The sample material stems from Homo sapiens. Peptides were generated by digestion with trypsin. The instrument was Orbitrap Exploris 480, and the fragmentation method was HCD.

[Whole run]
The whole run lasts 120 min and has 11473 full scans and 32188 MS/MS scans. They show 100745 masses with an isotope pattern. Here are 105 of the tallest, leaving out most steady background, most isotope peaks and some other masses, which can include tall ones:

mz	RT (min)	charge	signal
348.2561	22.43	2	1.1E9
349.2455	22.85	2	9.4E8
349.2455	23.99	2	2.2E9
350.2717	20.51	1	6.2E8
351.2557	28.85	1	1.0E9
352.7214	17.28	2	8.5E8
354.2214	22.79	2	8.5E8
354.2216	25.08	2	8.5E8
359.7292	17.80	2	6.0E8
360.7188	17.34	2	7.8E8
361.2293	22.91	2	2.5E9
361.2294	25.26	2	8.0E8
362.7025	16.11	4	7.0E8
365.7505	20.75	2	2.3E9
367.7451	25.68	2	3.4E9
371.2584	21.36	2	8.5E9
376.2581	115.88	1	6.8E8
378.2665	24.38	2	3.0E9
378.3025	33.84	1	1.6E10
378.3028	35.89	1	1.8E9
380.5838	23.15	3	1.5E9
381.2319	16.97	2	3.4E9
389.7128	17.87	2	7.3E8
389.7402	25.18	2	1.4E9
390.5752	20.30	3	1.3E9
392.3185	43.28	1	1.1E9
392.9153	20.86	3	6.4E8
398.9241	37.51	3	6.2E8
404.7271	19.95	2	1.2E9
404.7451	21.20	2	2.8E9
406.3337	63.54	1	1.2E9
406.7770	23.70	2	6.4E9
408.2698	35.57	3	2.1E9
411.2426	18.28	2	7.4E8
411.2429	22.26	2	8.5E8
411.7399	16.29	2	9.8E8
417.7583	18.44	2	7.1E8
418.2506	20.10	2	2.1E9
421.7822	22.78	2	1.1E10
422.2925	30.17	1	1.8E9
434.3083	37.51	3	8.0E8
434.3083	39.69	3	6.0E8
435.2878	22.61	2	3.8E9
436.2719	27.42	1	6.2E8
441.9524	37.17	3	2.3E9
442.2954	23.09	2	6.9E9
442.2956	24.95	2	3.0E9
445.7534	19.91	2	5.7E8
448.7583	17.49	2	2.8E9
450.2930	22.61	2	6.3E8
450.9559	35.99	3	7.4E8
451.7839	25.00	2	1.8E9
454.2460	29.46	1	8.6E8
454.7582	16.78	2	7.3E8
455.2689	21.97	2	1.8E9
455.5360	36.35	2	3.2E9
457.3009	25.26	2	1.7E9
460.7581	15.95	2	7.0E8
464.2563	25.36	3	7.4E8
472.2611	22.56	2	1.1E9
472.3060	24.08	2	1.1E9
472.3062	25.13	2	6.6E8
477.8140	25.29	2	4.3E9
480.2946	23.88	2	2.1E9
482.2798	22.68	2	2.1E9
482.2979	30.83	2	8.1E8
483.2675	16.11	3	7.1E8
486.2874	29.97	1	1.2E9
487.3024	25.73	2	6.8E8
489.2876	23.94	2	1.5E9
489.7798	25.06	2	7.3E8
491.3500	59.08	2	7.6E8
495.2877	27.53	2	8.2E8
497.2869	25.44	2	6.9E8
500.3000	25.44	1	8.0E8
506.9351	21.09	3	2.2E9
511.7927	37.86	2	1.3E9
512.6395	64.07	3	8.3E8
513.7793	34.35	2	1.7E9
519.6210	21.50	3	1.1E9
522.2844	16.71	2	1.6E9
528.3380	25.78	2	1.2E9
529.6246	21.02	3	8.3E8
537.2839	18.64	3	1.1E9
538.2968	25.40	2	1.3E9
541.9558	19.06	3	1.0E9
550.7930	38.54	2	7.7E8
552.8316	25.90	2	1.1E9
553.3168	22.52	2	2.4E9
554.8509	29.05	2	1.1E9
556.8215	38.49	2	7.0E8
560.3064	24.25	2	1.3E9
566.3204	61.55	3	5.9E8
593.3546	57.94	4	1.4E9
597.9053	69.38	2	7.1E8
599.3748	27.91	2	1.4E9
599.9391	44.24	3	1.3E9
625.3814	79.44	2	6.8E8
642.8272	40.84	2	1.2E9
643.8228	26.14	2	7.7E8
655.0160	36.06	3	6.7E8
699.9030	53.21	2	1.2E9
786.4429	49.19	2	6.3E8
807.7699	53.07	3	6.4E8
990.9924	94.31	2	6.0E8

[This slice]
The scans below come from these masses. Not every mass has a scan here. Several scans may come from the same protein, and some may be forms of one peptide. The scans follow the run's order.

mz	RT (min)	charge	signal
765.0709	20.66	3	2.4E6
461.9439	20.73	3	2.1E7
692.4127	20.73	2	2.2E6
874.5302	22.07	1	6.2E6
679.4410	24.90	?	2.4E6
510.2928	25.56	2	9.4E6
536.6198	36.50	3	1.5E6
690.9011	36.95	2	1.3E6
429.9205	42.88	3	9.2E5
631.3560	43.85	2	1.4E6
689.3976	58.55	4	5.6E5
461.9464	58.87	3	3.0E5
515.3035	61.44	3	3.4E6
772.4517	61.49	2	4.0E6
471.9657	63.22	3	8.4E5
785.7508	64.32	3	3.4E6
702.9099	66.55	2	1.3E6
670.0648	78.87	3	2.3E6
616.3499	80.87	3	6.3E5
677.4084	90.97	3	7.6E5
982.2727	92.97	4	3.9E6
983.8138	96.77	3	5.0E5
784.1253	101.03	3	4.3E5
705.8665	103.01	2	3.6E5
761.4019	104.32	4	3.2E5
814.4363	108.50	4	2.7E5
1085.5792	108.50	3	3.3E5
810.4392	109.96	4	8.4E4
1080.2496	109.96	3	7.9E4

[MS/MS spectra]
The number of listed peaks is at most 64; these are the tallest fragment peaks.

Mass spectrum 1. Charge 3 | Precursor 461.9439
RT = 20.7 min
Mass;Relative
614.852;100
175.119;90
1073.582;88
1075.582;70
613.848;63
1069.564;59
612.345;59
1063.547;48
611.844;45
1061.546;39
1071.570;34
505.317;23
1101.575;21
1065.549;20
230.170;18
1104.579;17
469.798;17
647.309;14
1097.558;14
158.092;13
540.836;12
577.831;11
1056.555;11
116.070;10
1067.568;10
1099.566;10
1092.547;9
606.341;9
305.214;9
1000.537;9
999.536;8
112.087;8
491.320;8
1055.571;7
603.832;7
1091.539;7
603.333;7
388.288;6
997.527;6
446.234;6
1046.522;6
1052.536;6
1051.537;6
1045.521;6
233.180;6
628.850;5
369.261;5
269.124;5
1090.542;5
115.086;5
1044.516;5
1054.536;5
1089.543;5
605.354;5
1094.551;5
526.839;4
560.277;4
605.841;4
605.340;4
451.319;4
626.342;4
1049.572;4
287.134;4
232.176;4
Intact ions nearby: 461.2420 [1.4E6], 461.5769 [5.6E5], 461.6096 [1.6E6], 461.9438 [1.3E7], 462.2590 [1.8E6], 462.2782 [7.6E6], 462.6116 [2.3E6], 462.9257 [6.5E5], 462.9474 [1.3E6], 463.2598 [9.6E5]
Explained peaks: 175.119: y1 +R | 446.234: y4 +AAE | 560.277: y5 +N | 647.309: y6 +S | 369.261: b1++ +[TMTpro]-K[TMTpro] | 469.798: b3++ +SN | 505.317: b4++ +A | 540.836: b5++ +A | 605.354: b6++ +E | 158.092: y1-NH3 | 287.134: y2-NH3 | 112.087: immonium R-NH3 | 305.214: intact tag
Proposed peptides:
1) [TMTpro]-K[TMTpro]SNAAER (confidence 99%)

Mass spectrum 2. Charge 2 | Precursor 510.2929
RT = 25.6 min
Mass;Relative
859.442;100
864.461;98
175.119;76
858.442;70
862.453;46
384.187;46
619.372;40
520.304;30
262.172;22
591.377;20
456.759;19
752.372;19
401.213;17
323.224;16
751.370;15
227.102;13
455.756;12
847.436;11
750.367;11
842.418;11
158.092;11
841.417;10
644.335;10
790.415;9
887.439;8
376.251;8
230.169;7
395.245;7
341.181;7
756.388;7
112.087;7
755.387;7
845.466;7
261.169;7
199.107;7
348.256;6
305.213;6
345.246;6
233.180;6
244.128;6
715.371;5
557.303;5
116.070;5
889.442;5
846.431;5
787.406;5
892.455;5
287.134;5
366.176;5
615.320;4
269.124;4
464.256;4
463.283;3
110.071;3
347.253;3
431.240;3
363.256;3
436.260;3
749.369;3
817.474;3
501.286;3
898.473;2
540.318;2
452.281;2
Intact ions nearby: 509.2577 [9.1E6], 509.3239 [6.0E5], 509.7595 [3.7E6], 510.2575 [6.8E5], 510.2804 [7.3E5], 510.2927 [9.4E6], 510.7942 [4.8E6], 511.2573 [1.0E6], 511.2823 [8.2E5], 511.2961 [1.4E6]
Explained peaks: 175.119: y1 +R | 401.213: y3 +PE | 557.303: y5 +GV | 644.335: y6 +S | 376.251: b1 +[TMTpro]-A | 463.283: b2 +S | 520.304: b3 +G | 619.372: b4 +V | 845.466: b6 +PE | 158.092: y1-NH3 | 287.134: y2-NH3 | 384.187: y3-NH3 | 348.256: a1 | 591.377: a4 | 817.474: a6 | 501.286: precursor-H2O++ | 244.128: internal SGV | 341.181: internal SGVP | 112.087: immonium R-NH3 | 305.213: intact tag
Proposed peptides:
1) [TMTpro]-ASGVPER (confidence 95%)

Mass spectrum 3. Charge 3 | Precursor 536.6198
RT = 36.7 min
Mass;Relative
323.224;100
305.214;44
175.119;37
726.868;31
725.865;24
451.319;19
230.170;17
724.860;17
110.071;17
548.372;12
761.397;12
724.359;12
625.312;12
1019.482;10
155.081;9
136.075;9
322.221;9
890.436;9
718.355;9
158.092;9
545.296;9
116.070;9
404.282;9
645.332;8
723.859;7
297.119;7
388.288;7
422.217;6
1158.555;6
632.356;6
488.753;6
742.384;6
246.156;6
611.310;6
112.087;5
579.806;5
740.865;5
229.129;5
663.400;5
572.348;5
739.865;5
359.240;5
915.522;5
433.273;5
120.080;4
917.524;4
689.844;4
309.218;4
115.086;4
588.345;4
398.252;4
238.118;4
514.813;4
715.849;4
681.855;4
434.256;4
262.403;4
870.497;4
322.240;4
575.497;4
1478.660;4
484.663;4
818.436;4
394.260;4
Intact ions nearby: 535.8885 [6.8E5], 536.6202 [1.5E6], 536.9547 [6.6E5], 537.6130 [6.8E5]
Explained peaks: 175.119: y1 +R | 246.156: y2 +A | 359.240: y3 +L | 632.356: y5 +LC[Carbamidomethyl] | 761.397: y6 +E | 890.436: y7 +E | 1019.482: y8 +Q[Deamidated] | 433.273: b1 +[TMTpro]-Q | 488.753: b5++ | 545.296: b6++ +L | 625.312: b7++ +C[Carbamidomethyl] | 681.855: b8++ +L | 158.092: y1-NH3 | 229.129: y2-NH3 | 1158.555: y9-NH3 | 572.348: b2-NH3 | 112.087: immonium R-NH3 | 305.214: intact tag
Proposed peptides:
1) [TMTpro]-QRQ[Deamidated]EELC[Carbamidomethyl]LAR (confidence 95%)

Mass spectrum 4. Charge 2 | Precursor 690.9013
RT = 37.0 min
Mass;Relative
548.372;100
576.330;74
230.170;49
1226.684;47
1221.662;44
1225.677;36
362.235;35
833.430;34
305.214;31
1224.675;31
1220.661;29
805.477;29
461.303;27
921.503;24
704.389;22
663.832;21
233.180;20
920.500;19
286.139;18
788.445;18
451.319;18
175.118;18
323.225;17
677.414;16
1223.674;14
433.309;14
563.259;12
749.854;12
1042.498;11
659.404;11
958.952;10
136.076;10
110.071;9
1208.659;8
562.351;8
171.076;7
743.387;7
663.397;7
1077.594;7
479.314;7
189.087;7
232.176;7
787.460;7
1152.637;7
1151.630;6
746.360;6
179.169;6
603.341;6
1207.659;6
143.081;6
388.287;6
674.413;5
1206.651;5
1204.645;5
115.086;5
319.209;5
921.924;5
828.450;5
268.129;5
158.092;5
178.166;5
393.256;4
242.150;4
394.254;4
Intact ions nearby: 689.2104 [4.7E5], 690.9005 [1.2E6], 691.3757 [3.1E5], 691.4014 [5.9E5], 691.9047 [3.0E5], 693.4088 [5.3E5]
Explained peaks: 451.319: y1 +K[TMTpro] | 548.372: y2 +P | 677.414: y3 +E | 805.477: y4 +Q | 920.500: y5 +D | 362.235: b1 +[TMTpro]-G | 461.303: b2 +V | 576.330: b3 +D | 704.389: b4 +Q | 833.430: b5 +E | 659.404: y3-H2O | 787.460: y4-H2O | 788.445: y4-NH3 | 433.309: a2 | 305.214: intact tag
Proposed peptides:
1) [TMTpro]-GVDQEPK[TMTpro] (confidence 99%)

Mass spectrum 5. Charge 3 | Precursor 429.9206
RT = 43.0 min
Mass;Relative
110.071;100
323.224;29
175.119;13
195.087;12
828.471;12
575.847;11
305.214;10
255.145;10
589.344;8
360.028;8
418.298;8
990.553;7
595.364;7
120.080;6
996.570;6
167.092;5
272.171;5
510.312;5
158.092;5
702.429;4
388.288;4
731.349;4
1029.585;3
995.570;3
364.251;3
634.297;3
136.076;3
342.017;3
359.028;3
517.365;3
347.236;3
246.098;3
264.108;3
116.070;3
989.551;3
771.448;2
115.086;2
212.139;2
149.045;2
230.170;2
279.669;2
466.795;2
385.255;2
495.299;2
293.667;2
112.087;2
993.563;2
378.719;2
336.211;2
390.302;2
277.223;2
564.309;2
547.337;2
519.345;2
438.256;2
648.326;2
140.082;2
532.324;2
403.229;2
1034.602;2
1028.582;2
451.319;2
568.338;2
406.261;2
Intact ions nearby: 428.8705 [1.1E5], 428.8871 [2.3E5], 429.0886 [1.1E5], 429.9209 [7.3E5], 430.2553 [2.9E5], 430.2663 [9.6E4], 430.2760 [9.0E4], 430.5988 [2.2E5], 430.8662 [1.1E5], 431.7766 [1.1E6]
Explained peaks: 175.119: y1 +R | 272.171: y2 +P | 385.255: y3 +L | 532.324: y4 +F | 589.344: y5 +G | 702.429: y6 +L | 293.667: b3++ +[TMTpro]-HGS | 378.719: b5++ +LG | 158.092: y1-NH3 | 255.145: y2-NH3 | 771.448: y7-H2O | 828.471: y8-H2O | 110.071: immonium H | 112.087: immonium R-NH3 | 120.080: immonium F | 305.214: intact tag
Proposed peptides:
1) [TMTpro]-HGSLGFLPR (confidence 99%)

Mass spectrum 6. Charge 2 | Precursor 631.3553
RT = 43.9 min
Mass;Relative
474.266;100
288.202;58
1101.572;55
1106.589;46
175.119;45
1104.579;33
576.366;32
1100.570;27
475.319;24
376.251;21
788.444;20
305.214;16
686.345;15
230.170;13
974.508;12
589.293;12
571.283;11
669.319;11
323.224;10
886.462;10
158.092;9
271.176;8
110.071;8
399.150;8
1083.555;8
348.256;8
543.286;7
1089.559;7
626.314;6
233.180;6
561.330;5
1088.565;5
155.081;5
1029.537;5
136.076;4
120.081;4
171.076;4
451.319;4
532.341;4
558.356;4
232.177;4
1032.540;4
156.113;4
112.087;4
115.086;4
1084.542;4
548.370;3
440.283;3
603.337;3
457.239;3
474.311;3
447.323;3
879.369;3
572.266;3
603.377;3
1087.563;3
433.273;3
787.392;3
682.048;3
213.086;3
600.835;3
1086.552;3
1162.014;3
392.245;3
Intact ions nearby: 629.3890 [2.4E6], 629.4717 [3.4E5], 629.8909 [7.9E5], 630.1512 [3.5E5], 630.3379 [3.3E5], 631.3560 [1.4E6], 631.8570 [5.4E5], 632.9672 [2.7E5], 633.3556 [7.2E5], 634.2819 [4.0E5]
Explained peaks: 175.119: y1 +R | 288.202: y2 +I | 474.266: y4 +GE | 589.293: y5 +N[Deamidated] | 686.345: y6 +P | 787.392: y7 +T | 886.462: y8 +V | 376.251: b1 +[TMTpro]-A | 475.319: b2 +V | 576.366: b3 +T | 788.444: b5 +PN[Deamidated] | 974.508: b7 +GE | 158.092: y1-NH3 | 271.176: y2-NH3 | 457.239: y4-NH3 | 571.283: y5-H2O | 572.266: y5-NH3 | 669.319: y6-NH3 | 558.356: b3-H2O | 348.256: a1 | 447.323: a2 | 548.370: a3 | 213.086: internal PN[Deamidated] | 399.150: internal PN[Deamidated]GE | 112.087: immonium R-NH3 | 305.214: intact tag
Proposed peptides:
1) [TMTpro]-AVTPN[Deamidated]GEIR (confidence 99%)

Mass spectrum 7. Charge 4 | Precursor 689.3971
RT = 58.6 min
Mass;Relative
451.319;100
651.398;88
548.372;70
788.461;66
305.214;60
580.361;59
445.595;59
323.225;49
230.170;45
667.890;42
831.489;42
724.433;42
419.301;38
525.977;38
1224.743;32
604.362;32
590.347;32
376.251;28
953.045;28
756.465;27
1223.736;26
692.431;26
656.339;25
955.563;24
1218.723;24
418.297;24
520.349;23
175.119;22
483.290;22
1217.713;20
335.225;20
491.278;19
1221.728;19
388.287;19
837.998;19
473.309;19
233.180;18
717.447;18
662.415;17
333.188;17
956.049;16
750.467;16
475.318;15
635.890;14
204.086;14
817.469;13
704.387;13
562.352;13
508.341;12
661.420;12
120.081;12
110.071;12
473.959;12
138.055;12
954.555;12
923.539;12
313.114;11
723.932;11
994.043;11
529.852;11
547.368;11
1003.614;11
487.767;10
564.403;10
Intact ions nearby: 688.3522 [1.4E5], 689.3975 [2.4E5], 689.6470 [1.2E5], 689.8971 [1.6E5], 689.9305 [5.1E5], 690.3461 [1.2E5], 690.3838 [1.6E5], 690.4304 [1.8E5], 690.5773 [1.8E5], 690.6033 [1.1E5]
Explained peaks: 451.319: y1 +K[TMTpro] | 580.361: y2 +E | 651.398: y3 +A | 750.467: y4 +V | 473.309: b3++ +[TMTpro]-K[TMTpro]AH | 529.852: b4++ +L | 667.890: b6++ +M[Oxidation]E | 445.595: b6+++ | 724.433: b7++ +I | 788.461: b8++ +Q | 525.977: b8+++ | 837.998: b9++ +V | 562.352: y2-H2O | 994.043: b13-H2O++ | 110.071: immonium H | 305.214: intact tag
Proposed peptides:
1) [TMTpro]-K[TMTpro]AHLM[Oxidation]EIQVN[Deamidated]GGTVAEK[TMTpro] (confidence 60%)
2) [TMTpro]-K[TMTpro]AHLM[Oxidation]EIQVNGGTVAEK[TMTpro] with an M+1 precursor (confidence 30%)
Deamidation and a 13C precursor both add about 1 Da.

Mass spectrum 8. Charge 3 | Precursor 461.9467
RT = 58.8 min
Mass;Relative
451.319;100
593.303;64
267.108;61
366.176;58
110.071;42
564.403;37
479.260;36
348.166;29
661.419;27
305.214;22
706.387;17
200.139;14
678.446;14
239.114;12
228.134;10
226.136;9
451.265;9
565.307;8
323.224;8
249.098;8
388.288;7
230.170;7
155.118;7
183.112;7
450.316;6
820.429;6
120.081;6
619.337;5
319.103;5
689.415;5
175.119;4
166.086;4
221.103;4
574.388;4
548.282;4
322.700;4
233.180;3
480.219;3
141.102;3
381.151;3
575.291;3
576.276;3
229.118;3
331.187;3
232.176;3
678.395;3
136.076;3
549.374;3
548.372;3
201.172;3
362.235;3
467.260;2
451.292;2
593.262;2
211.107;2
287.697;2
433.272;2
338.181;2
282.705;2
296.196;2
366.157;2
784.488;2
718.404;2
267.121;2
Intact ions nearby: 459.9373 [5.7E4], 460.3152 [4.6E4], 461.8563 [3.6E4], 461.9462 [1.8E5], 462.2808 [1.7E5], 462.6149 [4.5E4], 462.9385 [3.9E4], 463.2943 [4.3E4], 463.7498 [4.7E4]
Explained peaks: 451.319: y1 +K[TMTpro] | 564.403: y2 +L | 282.705: y2++ | 678.446: y3 +N | 267.108: b2 +HE | 366.176: b3 +V | 479.260: b4 +I | 593.303: b5 +N | 706.387: b6 +I | 820.429: b7 +N | 467.260: b8++ +L | 661.419: y3-NH3 | 249.098: b2-H2O | 348.166: b3-H2O | 575.291: b5-H2O | 576.276: b5-NH3 | 239.114: a2 | 338.181: a3 | 451.265: a4 | 565.307: a5 | 678.395: a6 | 200.139: internal IN-CO | 211.107: internal EV-H2O | 228.134: internal IN | 229.118: internal EV | 110.071: immonium H | 305.214: intact tag
Proposed peptides:
1) HEVININLK[TMTpro] (confidence 99%)

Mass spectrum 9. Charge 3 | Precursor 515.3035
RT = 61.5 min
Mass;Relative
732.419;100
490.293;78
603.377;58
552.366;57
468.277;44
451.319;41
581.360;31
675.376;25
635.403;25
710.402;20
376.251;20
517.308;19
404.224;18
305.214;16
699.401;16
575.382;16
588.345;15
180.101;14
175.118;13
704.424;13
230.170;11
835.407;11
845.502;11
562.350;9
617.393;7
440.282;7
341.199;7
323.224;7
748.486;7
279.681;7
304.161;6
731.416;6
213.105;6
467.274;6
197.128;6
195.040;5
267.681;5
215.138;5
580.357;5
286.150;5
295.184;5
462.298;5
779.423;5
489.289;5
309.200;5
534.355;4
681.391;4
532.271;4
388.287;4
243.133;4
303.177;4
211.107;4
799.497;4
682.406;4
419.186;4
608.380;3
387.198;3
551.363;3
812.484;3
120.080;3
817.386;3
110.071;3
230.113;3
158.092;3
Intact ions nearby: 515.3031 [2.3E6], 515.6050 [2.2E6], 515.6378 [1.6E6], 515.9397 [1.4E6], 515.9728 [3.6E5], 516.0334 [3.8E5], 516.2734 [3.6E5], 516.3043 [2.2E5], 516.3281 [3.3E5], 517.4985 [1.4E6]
Explained peaks: 451.319: y1 +K[TMTpro] | 552.366: y2 +T | 699.401: y3 +M[Oxidation] | 812.484: y4 +I | 376.251: b1 +[TMTpro]-A | 490.293: b2 +N | 603.377: b3 +L | 732.419: b4 +E | 845.502: b5 +I | 534.355: y2-H2O | 267.681: y2-H2O++ | 635.403: y3-CH4SO | 681.391: y3-H2O | 341.199: y3-H2O++ | 748.486: y4-CH4SO | 462.298: a2 | 575.382: a3 | 704.424: a4 | 215.138: internal LE-CO | 243.133: internal LE | 305.214: intact tag
Proposed peptides:
1) [TMTpro]-ANLEIM[Oxidation]TK[TMTpro] (confidence 99%)

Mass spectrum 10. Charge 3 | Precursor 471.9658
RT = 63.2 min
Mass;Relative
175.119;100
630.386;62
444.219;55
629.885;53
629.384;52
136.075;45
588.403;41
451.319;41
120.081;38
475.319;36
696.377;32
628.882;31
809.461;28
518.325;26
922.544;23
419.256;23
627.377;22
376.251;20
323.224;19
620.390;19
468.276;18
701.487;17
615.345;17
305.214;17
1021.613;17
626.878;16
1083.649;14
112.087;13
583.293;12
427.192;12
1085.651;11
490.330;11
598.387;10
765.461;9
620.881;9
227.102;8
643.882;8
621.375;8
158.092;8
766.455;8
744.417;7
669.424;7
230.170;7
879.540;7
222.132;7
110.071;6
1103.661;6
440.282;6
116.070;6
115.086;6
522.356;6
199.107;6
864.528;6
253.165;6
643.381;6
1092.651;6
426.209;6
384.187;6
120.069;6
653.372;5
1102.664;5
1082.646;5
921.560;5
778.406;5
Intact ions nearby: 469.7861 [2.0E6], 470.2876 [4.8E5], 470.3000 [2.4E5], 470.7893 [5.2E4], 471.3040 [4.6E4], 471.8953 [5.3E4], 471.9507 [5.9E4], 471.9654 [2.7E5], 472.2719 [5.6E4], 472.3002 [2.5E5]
Explained peaks: 175.119: y1 +R | 444.219: y4 +PGD | 376.251: b1 +[TMTpro]-A | 475.319: b2 +V | 588.403: b3 +L | 701.487: b4 +L | 620.390: b9++ | 158.092: y1-NH3 | 426.209: y4-H2O | 427.192: y4-NH3 | 583.293: y5-NH3 | 696.377: y6-NH3 | 809.461: y7-NH3 | 921.560: y8-H2O | 922.544: y8-NH3 | 1021.613: y9-NH3 | 112.087: immonium R-NH3 | 305.214: intact tag
Proposed peptides:
1) [TMTpro]-AVLLLRPGDR (confidence 99%)

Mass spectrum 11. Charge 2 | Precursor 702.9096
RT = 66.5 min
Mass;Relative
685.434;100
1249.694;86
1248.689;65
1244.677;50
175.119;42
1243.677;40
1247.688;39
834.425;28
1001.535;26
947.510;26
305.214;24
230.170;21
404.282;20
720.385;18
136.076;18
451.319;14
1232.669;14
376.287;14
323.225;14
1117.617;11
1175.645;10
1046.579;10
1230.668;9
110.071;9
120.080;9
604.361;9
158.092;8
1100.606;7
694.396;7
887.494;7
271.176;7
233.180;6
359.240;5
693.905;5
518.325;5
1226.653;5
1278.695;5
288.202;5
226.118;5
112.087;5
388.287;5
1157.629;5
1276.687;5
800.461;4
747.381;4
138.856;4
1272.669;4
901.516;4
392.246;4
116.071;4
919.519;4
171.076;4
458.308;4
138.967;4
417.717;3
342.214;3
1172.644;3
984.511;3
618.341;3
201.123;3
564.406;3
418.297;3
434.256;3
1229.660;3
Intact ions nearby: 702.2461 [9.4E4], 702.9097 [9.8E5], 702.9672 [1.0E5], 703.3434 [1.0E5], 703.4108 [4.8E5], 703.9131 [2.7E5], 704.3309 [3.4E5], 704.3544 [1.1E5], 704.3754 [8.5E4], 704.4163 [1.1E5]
Explained peaks: 175.119: y1 +R | 288.202: y2 +L | 359.240: y3 +A | 458.308: y4 +V | 685.434: y7 +GGL | 800.461: y8 +D | 887.494: y9 +S | 1001.535: y10 +N | 404.282: b1 +[TMTpro]-V | 518.325: b2 +N | 720.385: b4 +SD | 834.425: b6 +GG | 947.510: b7 +L | 1046.579: b8 +V | 1117.617: b9 +A | 158.092: y1-NH3 | 271.176: y2-NH3 | 342.214: y3-NH3 | 984.511: y10-NH3 | 376.287: a1 | 919.519: a7 | 693.905: precursor-H2O++ | 694.396: precursor-NH3++ | 112.087: immonium R-NH3 | 305.214: intact tag
Proposed peptides:
1) [TMTpro]-VNSDGGLVALR (confidence 99%)

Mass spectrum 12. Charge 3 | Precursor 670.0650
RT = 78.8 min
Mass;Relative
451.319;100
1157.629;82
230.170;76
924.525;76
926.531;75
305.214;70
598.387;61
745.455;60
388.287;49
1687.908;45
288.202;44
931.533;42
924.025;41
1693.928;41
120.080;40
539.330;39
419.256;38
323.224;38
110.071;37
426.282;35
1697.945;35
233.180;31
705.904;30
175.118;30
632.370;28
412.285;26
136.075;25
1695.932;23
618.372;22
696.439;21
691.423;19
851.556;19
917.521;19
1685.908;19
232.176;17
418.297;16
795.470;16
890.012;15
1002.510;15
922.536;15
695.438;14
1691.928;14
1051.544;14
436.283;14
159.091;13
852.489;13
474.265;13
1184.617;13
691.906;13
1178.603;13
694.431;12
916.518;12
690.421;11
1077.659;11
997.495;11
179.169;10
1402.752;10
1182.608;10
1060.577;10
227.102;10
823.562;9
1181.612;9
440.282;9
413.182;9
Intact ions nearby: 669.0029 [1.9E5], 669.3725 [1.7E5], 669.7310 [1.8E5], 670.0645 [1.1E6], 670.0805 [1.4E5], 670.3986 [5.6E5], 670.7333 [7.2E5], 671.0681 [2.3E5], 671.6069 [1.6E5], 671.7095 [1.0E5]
Explained peaks: 451.319: y1 +K[TMTpro] | 598.387: y2 +F | 745.455: y3 +F | 931.533: y4 +W | 1060.577: y5 +E | 1157.629: y6 +P | 795.470: y7++ +K[TMTpro] | 419.256: b1 +[TMTpro]-N | 851.556: b2 +K[TMTpro] | 426.282: b2++ | 1077.659: b4 +PE | 539.330: b4++ | 632.370: b5++ +W | 705.904: b6++ +F | 823.562: a2 | 413.182: internal PEW | 120.080: immonium F | 159.091: immonium W | 305.214: intact tag
Proposed peptides:
1) [TMTpro]-NK[TMTpro]PEWFFK[TMTpro] (confidence 99%)

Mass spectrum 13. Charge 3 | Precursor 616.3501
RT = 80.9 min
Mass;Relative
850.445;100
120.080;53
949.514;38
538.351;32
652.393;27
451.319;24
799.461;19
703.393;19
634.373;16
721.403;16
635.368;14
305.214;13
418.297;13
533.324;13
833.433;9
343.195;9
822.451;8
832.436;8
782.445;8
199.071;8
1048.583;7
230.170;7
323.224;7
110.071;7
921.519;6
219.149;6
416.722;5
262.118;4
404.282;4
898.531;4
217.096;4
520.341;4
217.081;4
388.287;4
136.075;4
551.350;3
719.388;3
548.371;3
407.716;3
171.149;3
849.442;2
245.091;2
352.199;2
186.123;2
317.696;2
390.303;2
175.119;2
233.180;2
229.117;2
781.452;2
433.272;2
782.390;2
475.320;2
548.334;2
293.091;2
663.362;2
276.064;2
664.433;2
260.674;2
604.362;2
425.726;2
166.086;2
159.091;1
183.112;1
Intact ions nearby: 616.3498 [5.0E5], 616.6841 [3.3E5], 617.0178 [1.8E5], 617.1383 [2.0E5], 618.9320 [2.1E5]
Explained peaks: 451.319: y1 +K[TMTpro] | 538.351: y2 +S | 652.393: y3 +N | 799.461: y4 +F | 898.531: y5 +V | 418.297: b1 +[TMTpro]-L | 533.324: b2 +D | 634.373: b3 +T | 721.403: b4 +S | 850.445: b5 +E | 949.514: b6 +V | 1048.583: b7 +V | 520.341: y2-H2O | 260.674: y2-H2O++ | 635.368: y3-NH3 | 317.696: y3-H2O++ | 781.452: y4-H2O | 703.393: b4-H2O | 832.436: b5-H2O | 390.303: a1 | 822.451: a5 | 921.519: a6 | 199.071: internal DT-H2O | 217.081: internal DT | 229.117: internal EV | 262.118: internal FN | 120.080: immonium F | 305.214: intact tag
Proposed peptides:
1) [TMTpro]-LDTSEVVFNSK[TMTpro] (confidence 99%)

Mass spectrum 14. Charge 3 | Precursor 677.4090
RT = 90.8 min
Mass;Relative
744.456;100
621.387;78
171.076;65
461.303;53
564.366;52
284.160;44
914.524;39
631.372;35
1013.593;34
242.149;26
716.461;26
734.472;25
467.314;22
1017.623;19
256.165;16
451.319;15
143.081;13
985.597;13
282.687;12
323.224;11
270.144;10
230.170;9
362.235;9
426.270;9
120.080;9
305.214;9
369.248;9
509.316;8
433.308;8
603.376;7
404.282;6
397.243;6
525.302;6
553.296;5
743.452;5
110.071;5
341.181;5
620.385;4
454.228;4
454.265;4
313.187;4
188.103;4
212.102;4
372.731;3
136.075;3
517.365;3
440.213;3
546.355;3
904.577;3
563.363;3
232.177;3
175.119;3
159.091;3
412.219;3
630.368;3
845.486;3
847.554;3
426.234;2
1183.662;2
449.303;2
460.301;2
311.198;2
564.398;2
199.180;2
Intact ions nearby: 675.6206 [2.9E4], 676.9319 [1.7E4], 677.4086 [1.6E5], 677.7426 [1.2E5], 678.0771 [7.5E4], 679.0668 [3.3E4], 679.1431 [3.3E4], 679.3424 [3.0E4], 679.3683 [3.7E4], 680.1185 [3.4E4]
Explained peaks: 451.319: y1 +K[TMTpro] | 564.366: y2 +P[Oxidation] | 282.687: y2++ | 621.387: y3 +G | 311.198: y3++ | 734.472: y4 +L | 847.554: y5 +L | 904.577: y6 +G | 1017.623: y7 +P[Oxidation] | 509.316: y7++ | 362.235: b1 +[TMTpro]-G | 461.303: b2 +V | 631.372: b4 +P[Oxidation]G | 744.456: b5 +L | 914.524: b7 +P[Oxidation]G | 1013.593: b8 +V | 1183.662: b10 +P[Oxidation]G | 603.376: y3-H2O | 716.461: y4-H2O | 433.308: a2 | 546.355: a3 | 985.597: a8 | 143.081: internal P[Oxidation]G-CO | 171.076: internal P[Oxidation]G | 270.144: internal VP[Oxidation]G | 284.160: internal P[Oxidation]GL | 341.181: internal GLP[Oxidation]G | 397.243: internal P[Oxidation]GLL | 440.213: internal P[Oxidation]GVP[Oxidation]G | 454.228: internal P[Oxidation]GLP[Oxidation]G | 454.265: internal P[Oxidation]GLLG | 553.296: internal P[Oxidation]GLP[Oxidation]GV | 305.214: intact tag
Proposed peptides:
1) [TMTpro]-GVP[Oxidation]GLP[Oxidation]GVP[Oxidation]GLLGP[Oxidation]K[TMTpro] (confidence 75%)

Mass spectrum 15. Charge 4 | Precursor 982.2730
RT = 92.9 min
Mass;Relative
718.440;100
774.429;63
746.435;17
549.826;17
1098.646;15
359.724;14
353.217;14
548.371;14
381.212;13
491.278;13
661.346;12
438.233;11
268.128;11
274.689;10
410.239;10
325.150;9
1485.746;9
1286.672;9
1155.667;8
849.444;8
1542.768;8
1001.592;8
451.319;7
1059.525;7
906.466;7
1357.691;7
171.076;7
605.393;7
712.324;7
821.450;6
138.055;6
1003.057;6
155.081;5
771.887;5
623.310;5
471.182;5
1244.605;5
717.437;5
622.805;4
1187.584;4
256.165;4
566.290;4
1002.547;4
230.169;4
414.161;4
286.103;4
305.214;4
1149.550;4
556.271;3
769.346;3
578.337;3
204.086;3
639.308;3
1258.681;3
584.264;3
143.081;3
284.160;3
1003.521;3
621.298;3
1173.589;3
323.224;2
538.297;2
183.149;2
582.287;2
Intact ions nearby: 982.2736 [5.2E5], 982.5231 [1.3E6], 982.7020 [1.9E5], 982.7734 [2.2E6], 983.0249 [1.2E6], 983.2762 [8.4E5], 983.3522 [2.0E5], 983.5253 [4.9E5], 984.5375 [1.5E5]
Explained peaks: 451.319: y1 +K[TMTpro] | 548.371: y2 +P | 274.689: y2++ | 605.393: y3 +G | 718.440: y4 +P[Oxidation] | 359.724: y4++ | 1001.592: y7 +P[Oxidation]GI | 1098.646: y8 +P | 549.826: y8++ | 1155.667: y9 +G | 578.337: y9++ | 1002.547: y19++ | 491.278: b2 +[TMTpro]-GE | 661.346: b4 +P[Oxidation]G | 774.429: b5 +I | 1059.525: b8 +P[Oxidation]GD | 1187.584: b9 +Q | 1244.605: b10 +G | 1357.691: b11 +L | 1485.746: b12 +Q | 1542.768: b13 +G | 746.435: a5 | 143.081: internal P[Oxidation]G-CO | 155.081: internal GP | 171.076: internal P[Oxidation]G | 268.128: internal GPP[Oxidation] | 284.160: internal P[Oxidation]GI | 286.103: internal P[Oxidation]GD | 325.150: internal GPP[Oxidation]G | 381.212: internal PP[Oxidation]GI | 414.161: internal P[Oxidation]GDQ | 471.182: internal P[Oxidation]GDQG | 584.264: internal P[Oxidation]GDQGL | 305.214: intact tag | 1003.057: y19++ M+1
Proposed peptides:
1) [TMTpro]-GEP[Oxidation]GIP[Oxidation]GDQGLQGPP[Oxidation]GIP[Oxidation]GIGGPSGPIGPP[Oxidation]GIP[Oxidation]GPK[TMTpro] (confidence 35%)

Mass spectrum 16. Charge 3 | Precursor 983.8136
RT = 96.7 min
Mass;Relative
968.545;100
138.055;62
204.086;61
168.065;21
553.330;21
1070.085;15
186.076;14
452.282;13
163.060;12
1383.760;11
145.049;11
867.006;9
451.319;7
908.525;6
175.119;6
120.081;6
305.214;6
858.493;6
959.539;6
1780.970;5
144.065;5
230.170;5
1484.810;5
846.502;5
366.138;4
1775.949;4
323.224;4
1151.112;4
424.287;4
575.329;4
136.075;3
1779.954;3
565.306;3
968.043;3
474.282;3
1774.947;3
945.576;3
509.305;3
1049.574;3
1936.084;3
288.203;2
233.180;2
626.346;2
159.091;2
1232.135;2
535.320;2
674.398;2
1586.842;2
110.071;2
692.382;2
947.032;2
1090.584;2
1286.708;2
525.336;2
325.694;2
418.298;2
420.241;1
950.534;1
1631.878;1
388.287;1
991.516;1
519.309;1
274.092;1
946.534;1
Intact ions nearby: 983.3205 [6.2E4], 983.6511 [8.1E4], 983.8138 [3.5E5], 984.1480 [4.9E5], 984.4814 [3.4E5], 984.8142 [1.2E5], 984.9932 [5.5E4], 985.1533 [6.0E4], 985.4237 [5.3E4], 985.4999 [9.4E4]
Explained peaks: 175.119: y1 +R | 288.203: y2 +L | 474.282: y3 +W | 575.329: y4 +T | 674.398: y5 +V | 452.282: b1 +[TMTpro]-F | 553.330: b2 +T | 846.502: b5 +PPV | 945.576: b6 +V | 535.320: b2-H2O | 424.287: a1 | 525.336: a2 | 138.055: ox HexNAc fragment | 144.065: ox HexNAc fragment | 168.065: ox HexNAc-2H2O | 186.076: ox HexNAc-H2O | 204.086: ox HexNAc | 366.138: ox HexHexNAc | 867.006: Y0++ | 968.545: Y1++ | 1070.085: Y2++ | 1151.112: Y3++ | 1232.135: Y4++ | 1936.084: Y1 | 509.305: internal PVVNV | 120.081: immonium F | 159.091: immonium W | 305.214: intact tag
Proposed peptides:
1) [TMTpro]-FTPPVVN[Glycan:HexNAc2Hex5]VTWLR (confidence 90%)

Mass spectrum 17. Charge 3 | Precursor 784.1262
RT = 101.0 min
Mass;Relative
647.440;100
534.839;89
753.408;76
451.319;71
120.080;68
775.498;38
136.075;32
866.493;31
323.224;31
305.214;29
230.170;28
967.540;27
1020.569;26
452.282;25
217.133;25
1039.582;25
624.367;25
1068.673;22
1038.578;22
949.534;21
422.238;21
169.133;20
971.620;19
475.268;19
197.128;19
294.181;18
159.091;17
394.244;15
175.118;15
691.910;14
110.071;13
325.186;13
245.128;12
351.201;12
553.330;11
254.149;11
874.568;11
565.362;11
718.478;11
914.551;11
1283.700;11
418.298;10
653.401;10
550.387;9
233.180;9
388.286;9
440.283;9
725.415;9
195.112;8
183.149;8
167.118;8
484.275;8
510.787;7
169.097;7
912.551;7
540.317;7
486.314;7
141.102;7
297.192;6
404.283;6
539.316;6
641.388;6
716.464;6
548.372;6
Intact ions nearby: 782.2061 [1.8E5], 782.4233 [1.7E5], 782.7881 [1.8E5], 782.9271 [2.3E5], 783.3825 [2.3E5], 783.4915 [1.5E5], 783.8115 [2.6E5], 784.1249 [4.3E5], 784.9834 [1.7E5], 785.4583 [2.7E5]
Explained peaks: 451.319: y1 +K[TMTpro] | 550.387: y2 +V | 647.440: y3 +P | 718.478: y4 +A | 775.498: y5 +G | 874.568: y6 +V | 971.620: y7 +P | 486.314: y7++ | 1068.673: y8 +P | 534.839: y8++ | 452.282: b1 +[TMTpro]-F | 553.330: b2 +T | 624.367: b3 +A | 753.408: b4 +E | 866.493: b5 +L | 967.540: b6 +T | 1038.578: b7 +A | 949.534: b6-H2O | 1020.569: b7-H2O | 725.415: a4 | 141.102: internal AP-CO | 167.118: internal PP-CO | 169.097: internal AP | 169.133: internal PV-CO | 195.112: internal PP | 197.128: internal PV | 217.133: internal PF-CO | 245.128: internal PF | 254.149: internal PVG | 294.181: internal PPV | 325.186: internal PVGA | 351.201: internal PPVG | 422.238: internal PPVGA | 120.080: immonium F | 305.214: intact tag | 1039.582: b7 M+1
Proposed peptides:
1) [TMTpro]-FTAELTAPFPPVGAPVK[TMTpro] (confidence 99%)

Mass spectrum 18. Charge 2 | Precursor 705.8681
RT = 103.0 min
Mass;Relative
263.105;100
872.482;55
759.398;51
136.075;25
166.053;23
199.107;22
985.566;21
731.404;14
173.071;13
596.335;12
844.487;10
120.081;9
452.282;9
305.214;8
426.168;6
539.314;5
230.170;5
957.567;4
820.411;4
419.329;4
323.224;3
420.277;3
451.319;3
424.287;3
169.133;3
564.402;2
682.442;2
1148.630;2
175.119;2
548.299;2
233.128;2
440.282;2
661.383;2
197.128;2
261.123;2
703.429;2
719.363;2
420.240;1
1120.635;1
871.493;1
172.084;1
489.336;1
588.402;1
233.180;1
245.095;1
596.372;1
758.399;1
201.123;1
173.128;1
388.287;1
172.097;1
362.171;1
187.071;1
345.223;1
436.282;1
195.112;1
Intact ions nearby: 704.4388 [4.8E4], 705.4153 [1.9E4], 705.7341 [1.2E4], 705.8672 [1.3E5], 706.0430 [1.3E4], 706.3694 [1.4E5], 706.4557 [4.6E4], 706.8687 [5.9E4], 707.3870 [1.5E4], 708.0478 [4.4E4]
Explained peaks: 166.053: y1 +M[Oxidation] | 263.105: y2 +P | 426.168: y3 +Y | 452.282: b1 +[TMTpro]-F | 539.314: b2 +S | 596.335: b3 +G | 759.398: b4 +Y | 872.482: b5 +L | 985.566: b6 +L | 1148.630: b7 +Y | 199.107: y2-CH4SO | 245.095: y2-H2O | 362.171: y3-CH4SO | 424.287: a1 | 731.404: a4 | 844.487: a5 | 957.567: a6 | 1120.635: a7 | 233.128: internal YP-CO | 261.123: internal YP | 120.081: immonium F | 136.075: immonium Y | 305.214: intact tag
Proposed peptides:
1) [TMTpro]-FSGYLLYPM[Oxidation] (confidence 95%)

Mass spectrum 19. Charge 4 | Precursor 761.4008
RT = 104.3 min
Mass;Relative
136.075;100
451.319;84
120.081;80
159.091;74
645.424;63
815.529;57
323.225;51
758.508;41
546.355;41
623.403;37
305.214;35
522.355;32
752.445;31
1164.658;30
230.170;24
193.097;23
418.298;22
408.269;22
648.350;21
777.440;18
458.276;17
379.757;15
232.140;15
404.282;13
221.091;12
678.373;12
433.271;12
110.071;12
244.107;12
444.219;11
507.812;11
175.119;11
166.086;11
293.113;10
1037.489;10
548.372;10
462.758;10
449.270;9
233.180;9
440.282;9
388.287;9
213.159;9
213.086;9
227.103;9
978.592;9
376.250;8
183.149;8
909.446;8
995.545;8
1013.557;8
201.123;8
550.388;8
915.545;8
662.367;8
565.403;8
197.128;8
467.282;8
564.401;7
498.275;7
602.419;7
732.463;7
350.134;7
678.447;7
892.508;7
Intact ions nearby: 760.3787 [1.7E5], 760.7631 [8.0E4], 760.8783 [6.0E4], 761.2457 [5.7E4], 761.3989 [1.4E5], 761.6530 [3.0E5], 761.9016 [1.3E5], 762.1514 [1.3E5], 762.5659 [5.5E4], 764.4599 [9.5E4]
Explained peaks: 451.319: y1 +K[TMTpro] | 522.355: y2 +A | 623.403: y3 +T | 752.445: y4 +E | 1013.557: y6 +NF | 433.271: b2 +[TMTpro]-GA | 546.355: b3 +L | 645.424: b4 +V | 758.508: b5 +L | 815.529: b6 +G | 978.592: b7 +Y | 1164.658: b9 +EG | 995.545: y6-H2O | 498.275: y6-H2O++ | 193.097: internal GY-CO | 213.159: internal LV | 221.091: internal GY | 244.107: internal GW | 293.113: internal YE | 350.134: internal GYE | 120.081: immonium F | 136.075: immonium Y | 159.091: immonium W | 305.214: intact tag
Proposed peptides:
1) [TMTpro]-GALVLGYEGWLAGYQM[Oxidation]NFETAK[TMTpro] (confidence 98%)

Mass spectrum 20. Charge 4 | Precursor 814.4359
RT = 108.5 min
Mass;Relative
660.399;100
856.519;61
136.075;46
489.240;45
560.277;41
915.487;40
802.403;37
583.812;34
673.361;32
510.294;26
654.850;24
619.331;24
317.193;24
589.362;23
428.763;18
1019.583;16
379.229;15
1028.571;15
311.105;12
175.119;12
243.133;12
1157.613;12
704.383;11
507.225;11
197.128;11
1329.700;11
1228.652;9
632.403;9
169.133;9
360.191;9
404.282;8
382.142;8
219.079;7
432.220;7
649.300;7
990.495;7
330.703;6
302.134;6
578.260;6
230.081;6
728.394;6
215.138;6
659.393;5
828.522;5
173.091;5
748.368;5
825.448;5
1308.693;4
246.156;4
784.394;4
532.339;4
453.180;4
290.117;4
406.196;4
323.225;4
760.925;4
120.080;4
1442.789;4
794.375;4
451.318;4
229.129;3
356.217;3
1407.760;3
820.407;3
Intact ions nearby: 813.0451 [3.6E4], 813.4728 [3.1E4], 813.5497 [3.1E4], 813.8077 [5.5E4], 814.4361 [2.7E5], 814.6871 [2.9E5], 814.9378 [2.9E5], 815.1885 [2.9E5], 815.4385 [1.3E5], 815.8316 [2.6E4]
Explained peaks: 175.119: y1 +R | 246.156: y2 +A | 317.193: y3 +A | 432.220: y4 +N[Deamidated] | 489.240: y5 +G | 560.277: y6 +A | 673.361: y7 +L | 802.403: y8 +E | 915.487: y9 +L | 1028.571: y10 +I | 1157.613: y11 +E | 1228.652: y12 +A | 1329.700: y13 +T | 1442.789: y14 +L | 404.282: b1 +[TMTpro]-V | 532.339: b3 +GA | 589.362: b4 +G | 660.399: b5 +A | 856.519: b7 +PV | 1019.583: b8 +Y | 1308.693: b11 +M[Oxidation]AA | 1407.760: b12 +V | 229.129: y2-NH3 | 784.394: y8-H2O | 632.403: a5 | 828.522: a7 | 169.133: internal PV-CO | 173.091: internal TA | 197.128: internal PV | 215.138: internal LT | 219.079: internal M[Oxidation]A | 243.133: internal LE | 290.117: internal M[Oxidation]AA | 302.134: internal TAE | 311.105: internal YM[Oxidation] | 356.217: internal EIL | 360.191: internal PVY | 382.142: internal YM[Oxidation]A | 406.196: internal LEY | 453.180: internal YM[Oxidation]AA | 507.225: internal PVYM[Oxidation] | 578.260: internal PVYM[Oxidation]A | 649.300: internal PVYM[Oxidation]AA | 136.075: immonium Y
Proposed peptides:
1) [TMTpro]-VGAGAPVYM[Oxidation]AAVLEYLTAEILELAGN[Deamidated]AAR (confidence 99%)

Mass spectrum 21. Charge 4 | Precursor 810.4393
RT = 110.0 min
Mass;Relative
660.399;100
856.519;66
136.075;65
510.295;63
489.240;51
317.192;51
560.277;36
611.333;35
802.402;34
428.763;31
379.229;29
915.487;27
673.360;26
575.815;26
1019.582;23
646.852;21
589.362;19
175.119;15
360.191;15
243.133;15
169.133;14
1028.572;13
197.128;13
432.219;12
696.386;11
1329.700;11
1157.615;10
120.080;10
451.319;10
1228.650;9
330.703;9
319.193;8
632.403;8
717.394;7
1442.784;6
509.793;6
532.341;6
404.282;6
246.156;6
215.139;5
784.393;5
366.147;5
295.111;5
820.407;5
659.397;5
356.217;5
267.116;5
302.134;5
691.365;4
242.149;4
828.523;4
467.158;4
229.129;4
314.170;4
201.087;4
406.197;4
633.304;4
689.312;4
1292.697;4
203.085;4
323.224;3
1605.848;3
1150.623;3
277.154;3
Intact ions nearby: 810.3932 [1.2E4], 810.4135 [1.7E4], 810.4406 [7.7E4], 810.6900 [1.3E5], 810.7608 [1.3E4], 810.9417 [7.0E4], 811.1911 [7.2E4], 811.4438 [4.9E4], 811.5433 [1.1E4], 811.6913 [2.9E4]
Against scan 20, this peptide measures about 15.99 Da lighter. The peaks in common include that scan's y7, y8, y9, y10, y11, y12, y13 and y14. Moved by the same mass: that scan's b11 to 1292.697.
Explained peaks: 175.119: y1 +R | 246.156: y2 +A | 317.192: y3 +A | 432.219: y4 +N[Deamidated] | 489.240: y5 +G | 560.277: y6 +A | 673.360: y7 +L | 802.402: y8 +E | 915.487: y9 +L | 1028.572: y10 +I | 1157.615: y11 +E | 1228.650: y12 +A | 1329.700: y13 +T | 1442.784: y14 +L | 1605.848: y15 +Y | 404.282: b1 +[TMTpro]-V | 532.341: b3 +GA | 589.362: b4 +G | 660.399: b5 +A | 856.519: b7 +PV | 1019.582: b8 +Y | 1150.623: b9 +M | 1292.697: b11 +AA | 229.129: y2-NH3 | 784.393: y8-H2O | 632.403: a5 | 828.523: a7 | 169.133: internal PV-CO | 197.128: internal PV | 201.087: internal AE | 203.085: internal MA | 215.139: internal LT | 242.149: internal AAV | 243.133: internal LE | 267.116: internal YM-CO | 277.154: internal YL | 295.111: internal YM | 302.134: internal TAE | 314.170: internal AEI | 356.217: internal EIL | 360.191: internal PVY | 366.147: internal YMA | 406.197: internal LEY | 633.304: internal PVYMAA | 136.075: immonium Y
Proposed peptides:
1) [TMTpro]-VGAGAPVYMAAVLEYLTAEILELAGN[Deamidated]AAR (confidence 99%)

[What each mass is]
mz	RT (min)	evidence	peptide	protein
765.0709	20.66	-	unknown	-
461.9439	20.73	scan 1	[TMTpro]-K[TMTpro]SNAAER	HLA-DRA
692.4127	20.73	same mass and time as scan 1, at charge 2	[TMTpro]-K[TMTpro]SNAAER	HLA-DRA
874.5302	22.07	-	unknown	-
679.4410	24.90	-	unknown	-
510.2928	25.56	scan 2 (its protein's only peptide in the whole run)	[TMTpro]-ASGVPER	TTLL12 (rests on one peptide)
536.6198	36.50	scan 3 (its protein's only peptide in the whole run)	[TMTpro]-QRQ[Deamidated]EELC[Carbamidomethyl]LAR	RBP4 (rests on one peptide)
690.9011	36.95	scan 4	[TMTpro]-GVDQEPK[TMTpro]	CDH13
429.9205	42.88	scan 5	[TMTpro]-HGSLGFLPR	RPL3
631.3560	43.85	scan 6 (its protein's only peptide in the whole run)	[TMTpro]-AVTPN[Deamidated]GEIR	ARAP1 (rests on one peptide)
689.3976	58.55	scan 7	[TMTpro]-K[TMTpro]AHLM[Oxidation]EIQVN[Deamidated]GGTVAEK[TMTpro] (uncertain)	RPL3
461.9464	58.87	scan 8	HEVININLK[TMTpro]	GSTO1
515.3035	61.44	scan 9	[TMTpro]-ANLEIM[Oxidation]TK[TMTpro]	HLA-DRA
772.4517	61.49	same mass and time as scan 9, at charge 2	[TMTpro]-ANLEIM[Oxidation]TK[TMTpro]	HLA-DRA
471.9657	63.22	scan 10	[TMTpro]-AVLLLRPGDR	COL8A1
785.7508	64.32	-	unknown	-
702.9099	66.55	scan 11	[TMTpro]-VNSDGGLVALR	CDH13
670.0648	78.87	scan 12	[TMTpro]-NK[TMTpro]PEWFFK[TMTpro]	GSTO1
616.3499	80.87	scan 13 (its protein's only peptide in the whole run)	[TMTpro]-LDTSEVVFNSK[TMTpro]	LGALS7 (rests on one peptide)
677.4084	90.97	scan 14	[TMTpro]-GVP[Oxidation]GLP[Oxidation]GVP[Oxidation]GLLGP[Oxidation]K[TMTpro] (uncertain)	COL8A1, if the peptide is right
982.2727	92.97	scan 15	[TMTpro]-GEP[Oxidation]GIP[Oxidation]GDQGLQGPP[Oxidation]GIP[Oxidation]GIGGPSGPIGPP[Oxidation]GIP[Oxidation]GPK[TMTpro] (only a guess)	COL8A1, if the peptide is right
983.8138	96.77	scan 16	[TMTpro]-FTPPVVN[Glycan:HexNAc2Hex5]VTWLR	HLA-DRA
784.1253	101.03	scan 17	[TMTpro]-FTAELTAPFPPVGAPVK[TMTpro]	COL8A1
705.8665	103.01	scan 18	[TMTpro]-FSGYLLYPM[Oxidation]	COL8A1
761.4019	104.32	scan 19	[TMTpro]-GALVLGYEGWLAGYQM[Oxidation]NFETAK[TMTpro]	VDAC1
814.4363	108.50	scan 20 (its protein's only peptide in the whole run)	[TMTpro]-VGAGAPVYM[Oxidation]AAVLEYLTAEILELAGN[Deamidated]AAR	H2AC18 (or a close relative) (rests on one peptide)
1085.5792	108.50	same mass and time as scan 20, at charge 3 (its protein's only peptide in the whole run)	[TMTpro]-VGAGAPVYM[Oxidation]AAVLEYLTAEILELAGN[Deamidated]AAR	H2AC18 (or a close relative) (rests on one peptide)
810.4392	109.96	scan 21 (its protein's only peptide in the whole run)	[TMTpro]-VGAGAPVYMAAVLEYLTAEILELAGN[Deamidated]AAR	H2AC18 (or a close relative) (rests on one peptide)
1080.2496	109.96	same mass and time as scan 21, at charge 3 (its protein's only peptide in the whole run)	[TMTpro]-VGAGAPVYMAAVLEYLTAEILELAGN[Deamidated]AAR	H2AC18 (or a close relative) (rests on one peptide)

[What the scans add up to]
- Scans 1, 9 and 16: 3 peptides of HLA class II histocompatibility antigen, DR alpha chain (HLA-DRA, P01903). These scans cover residues 93-100, 137-148 and 244-250 of its 254 residues.
- Scans 4 and 11: 2 peptides of Cadherin-13 (CDH13, P55290). These scans cover residues 75-85 and 179-185 of its 713 residues.
- Scans 5 and 7: 2 peptides of Large ribosomal subunit protein uL3 (RPL3, P39023). These scans cover residues 11-19 and 177-193 of its 403 residues.
- Scans 8 and 12: 2 peptides of Glutathione S-transferase omega-1 (GSTO1, P78417). These scans cover residues 49-65 of its 241 residues.
- Scans 10, 17 and 18: 3 peptides of Collagen alpha-1(VIII) chain (COL8A1, P27658). These scans cover residues 618-634, 704-713 and 736-744 of its 744 residues. Scans 14 and 15 may belong here too.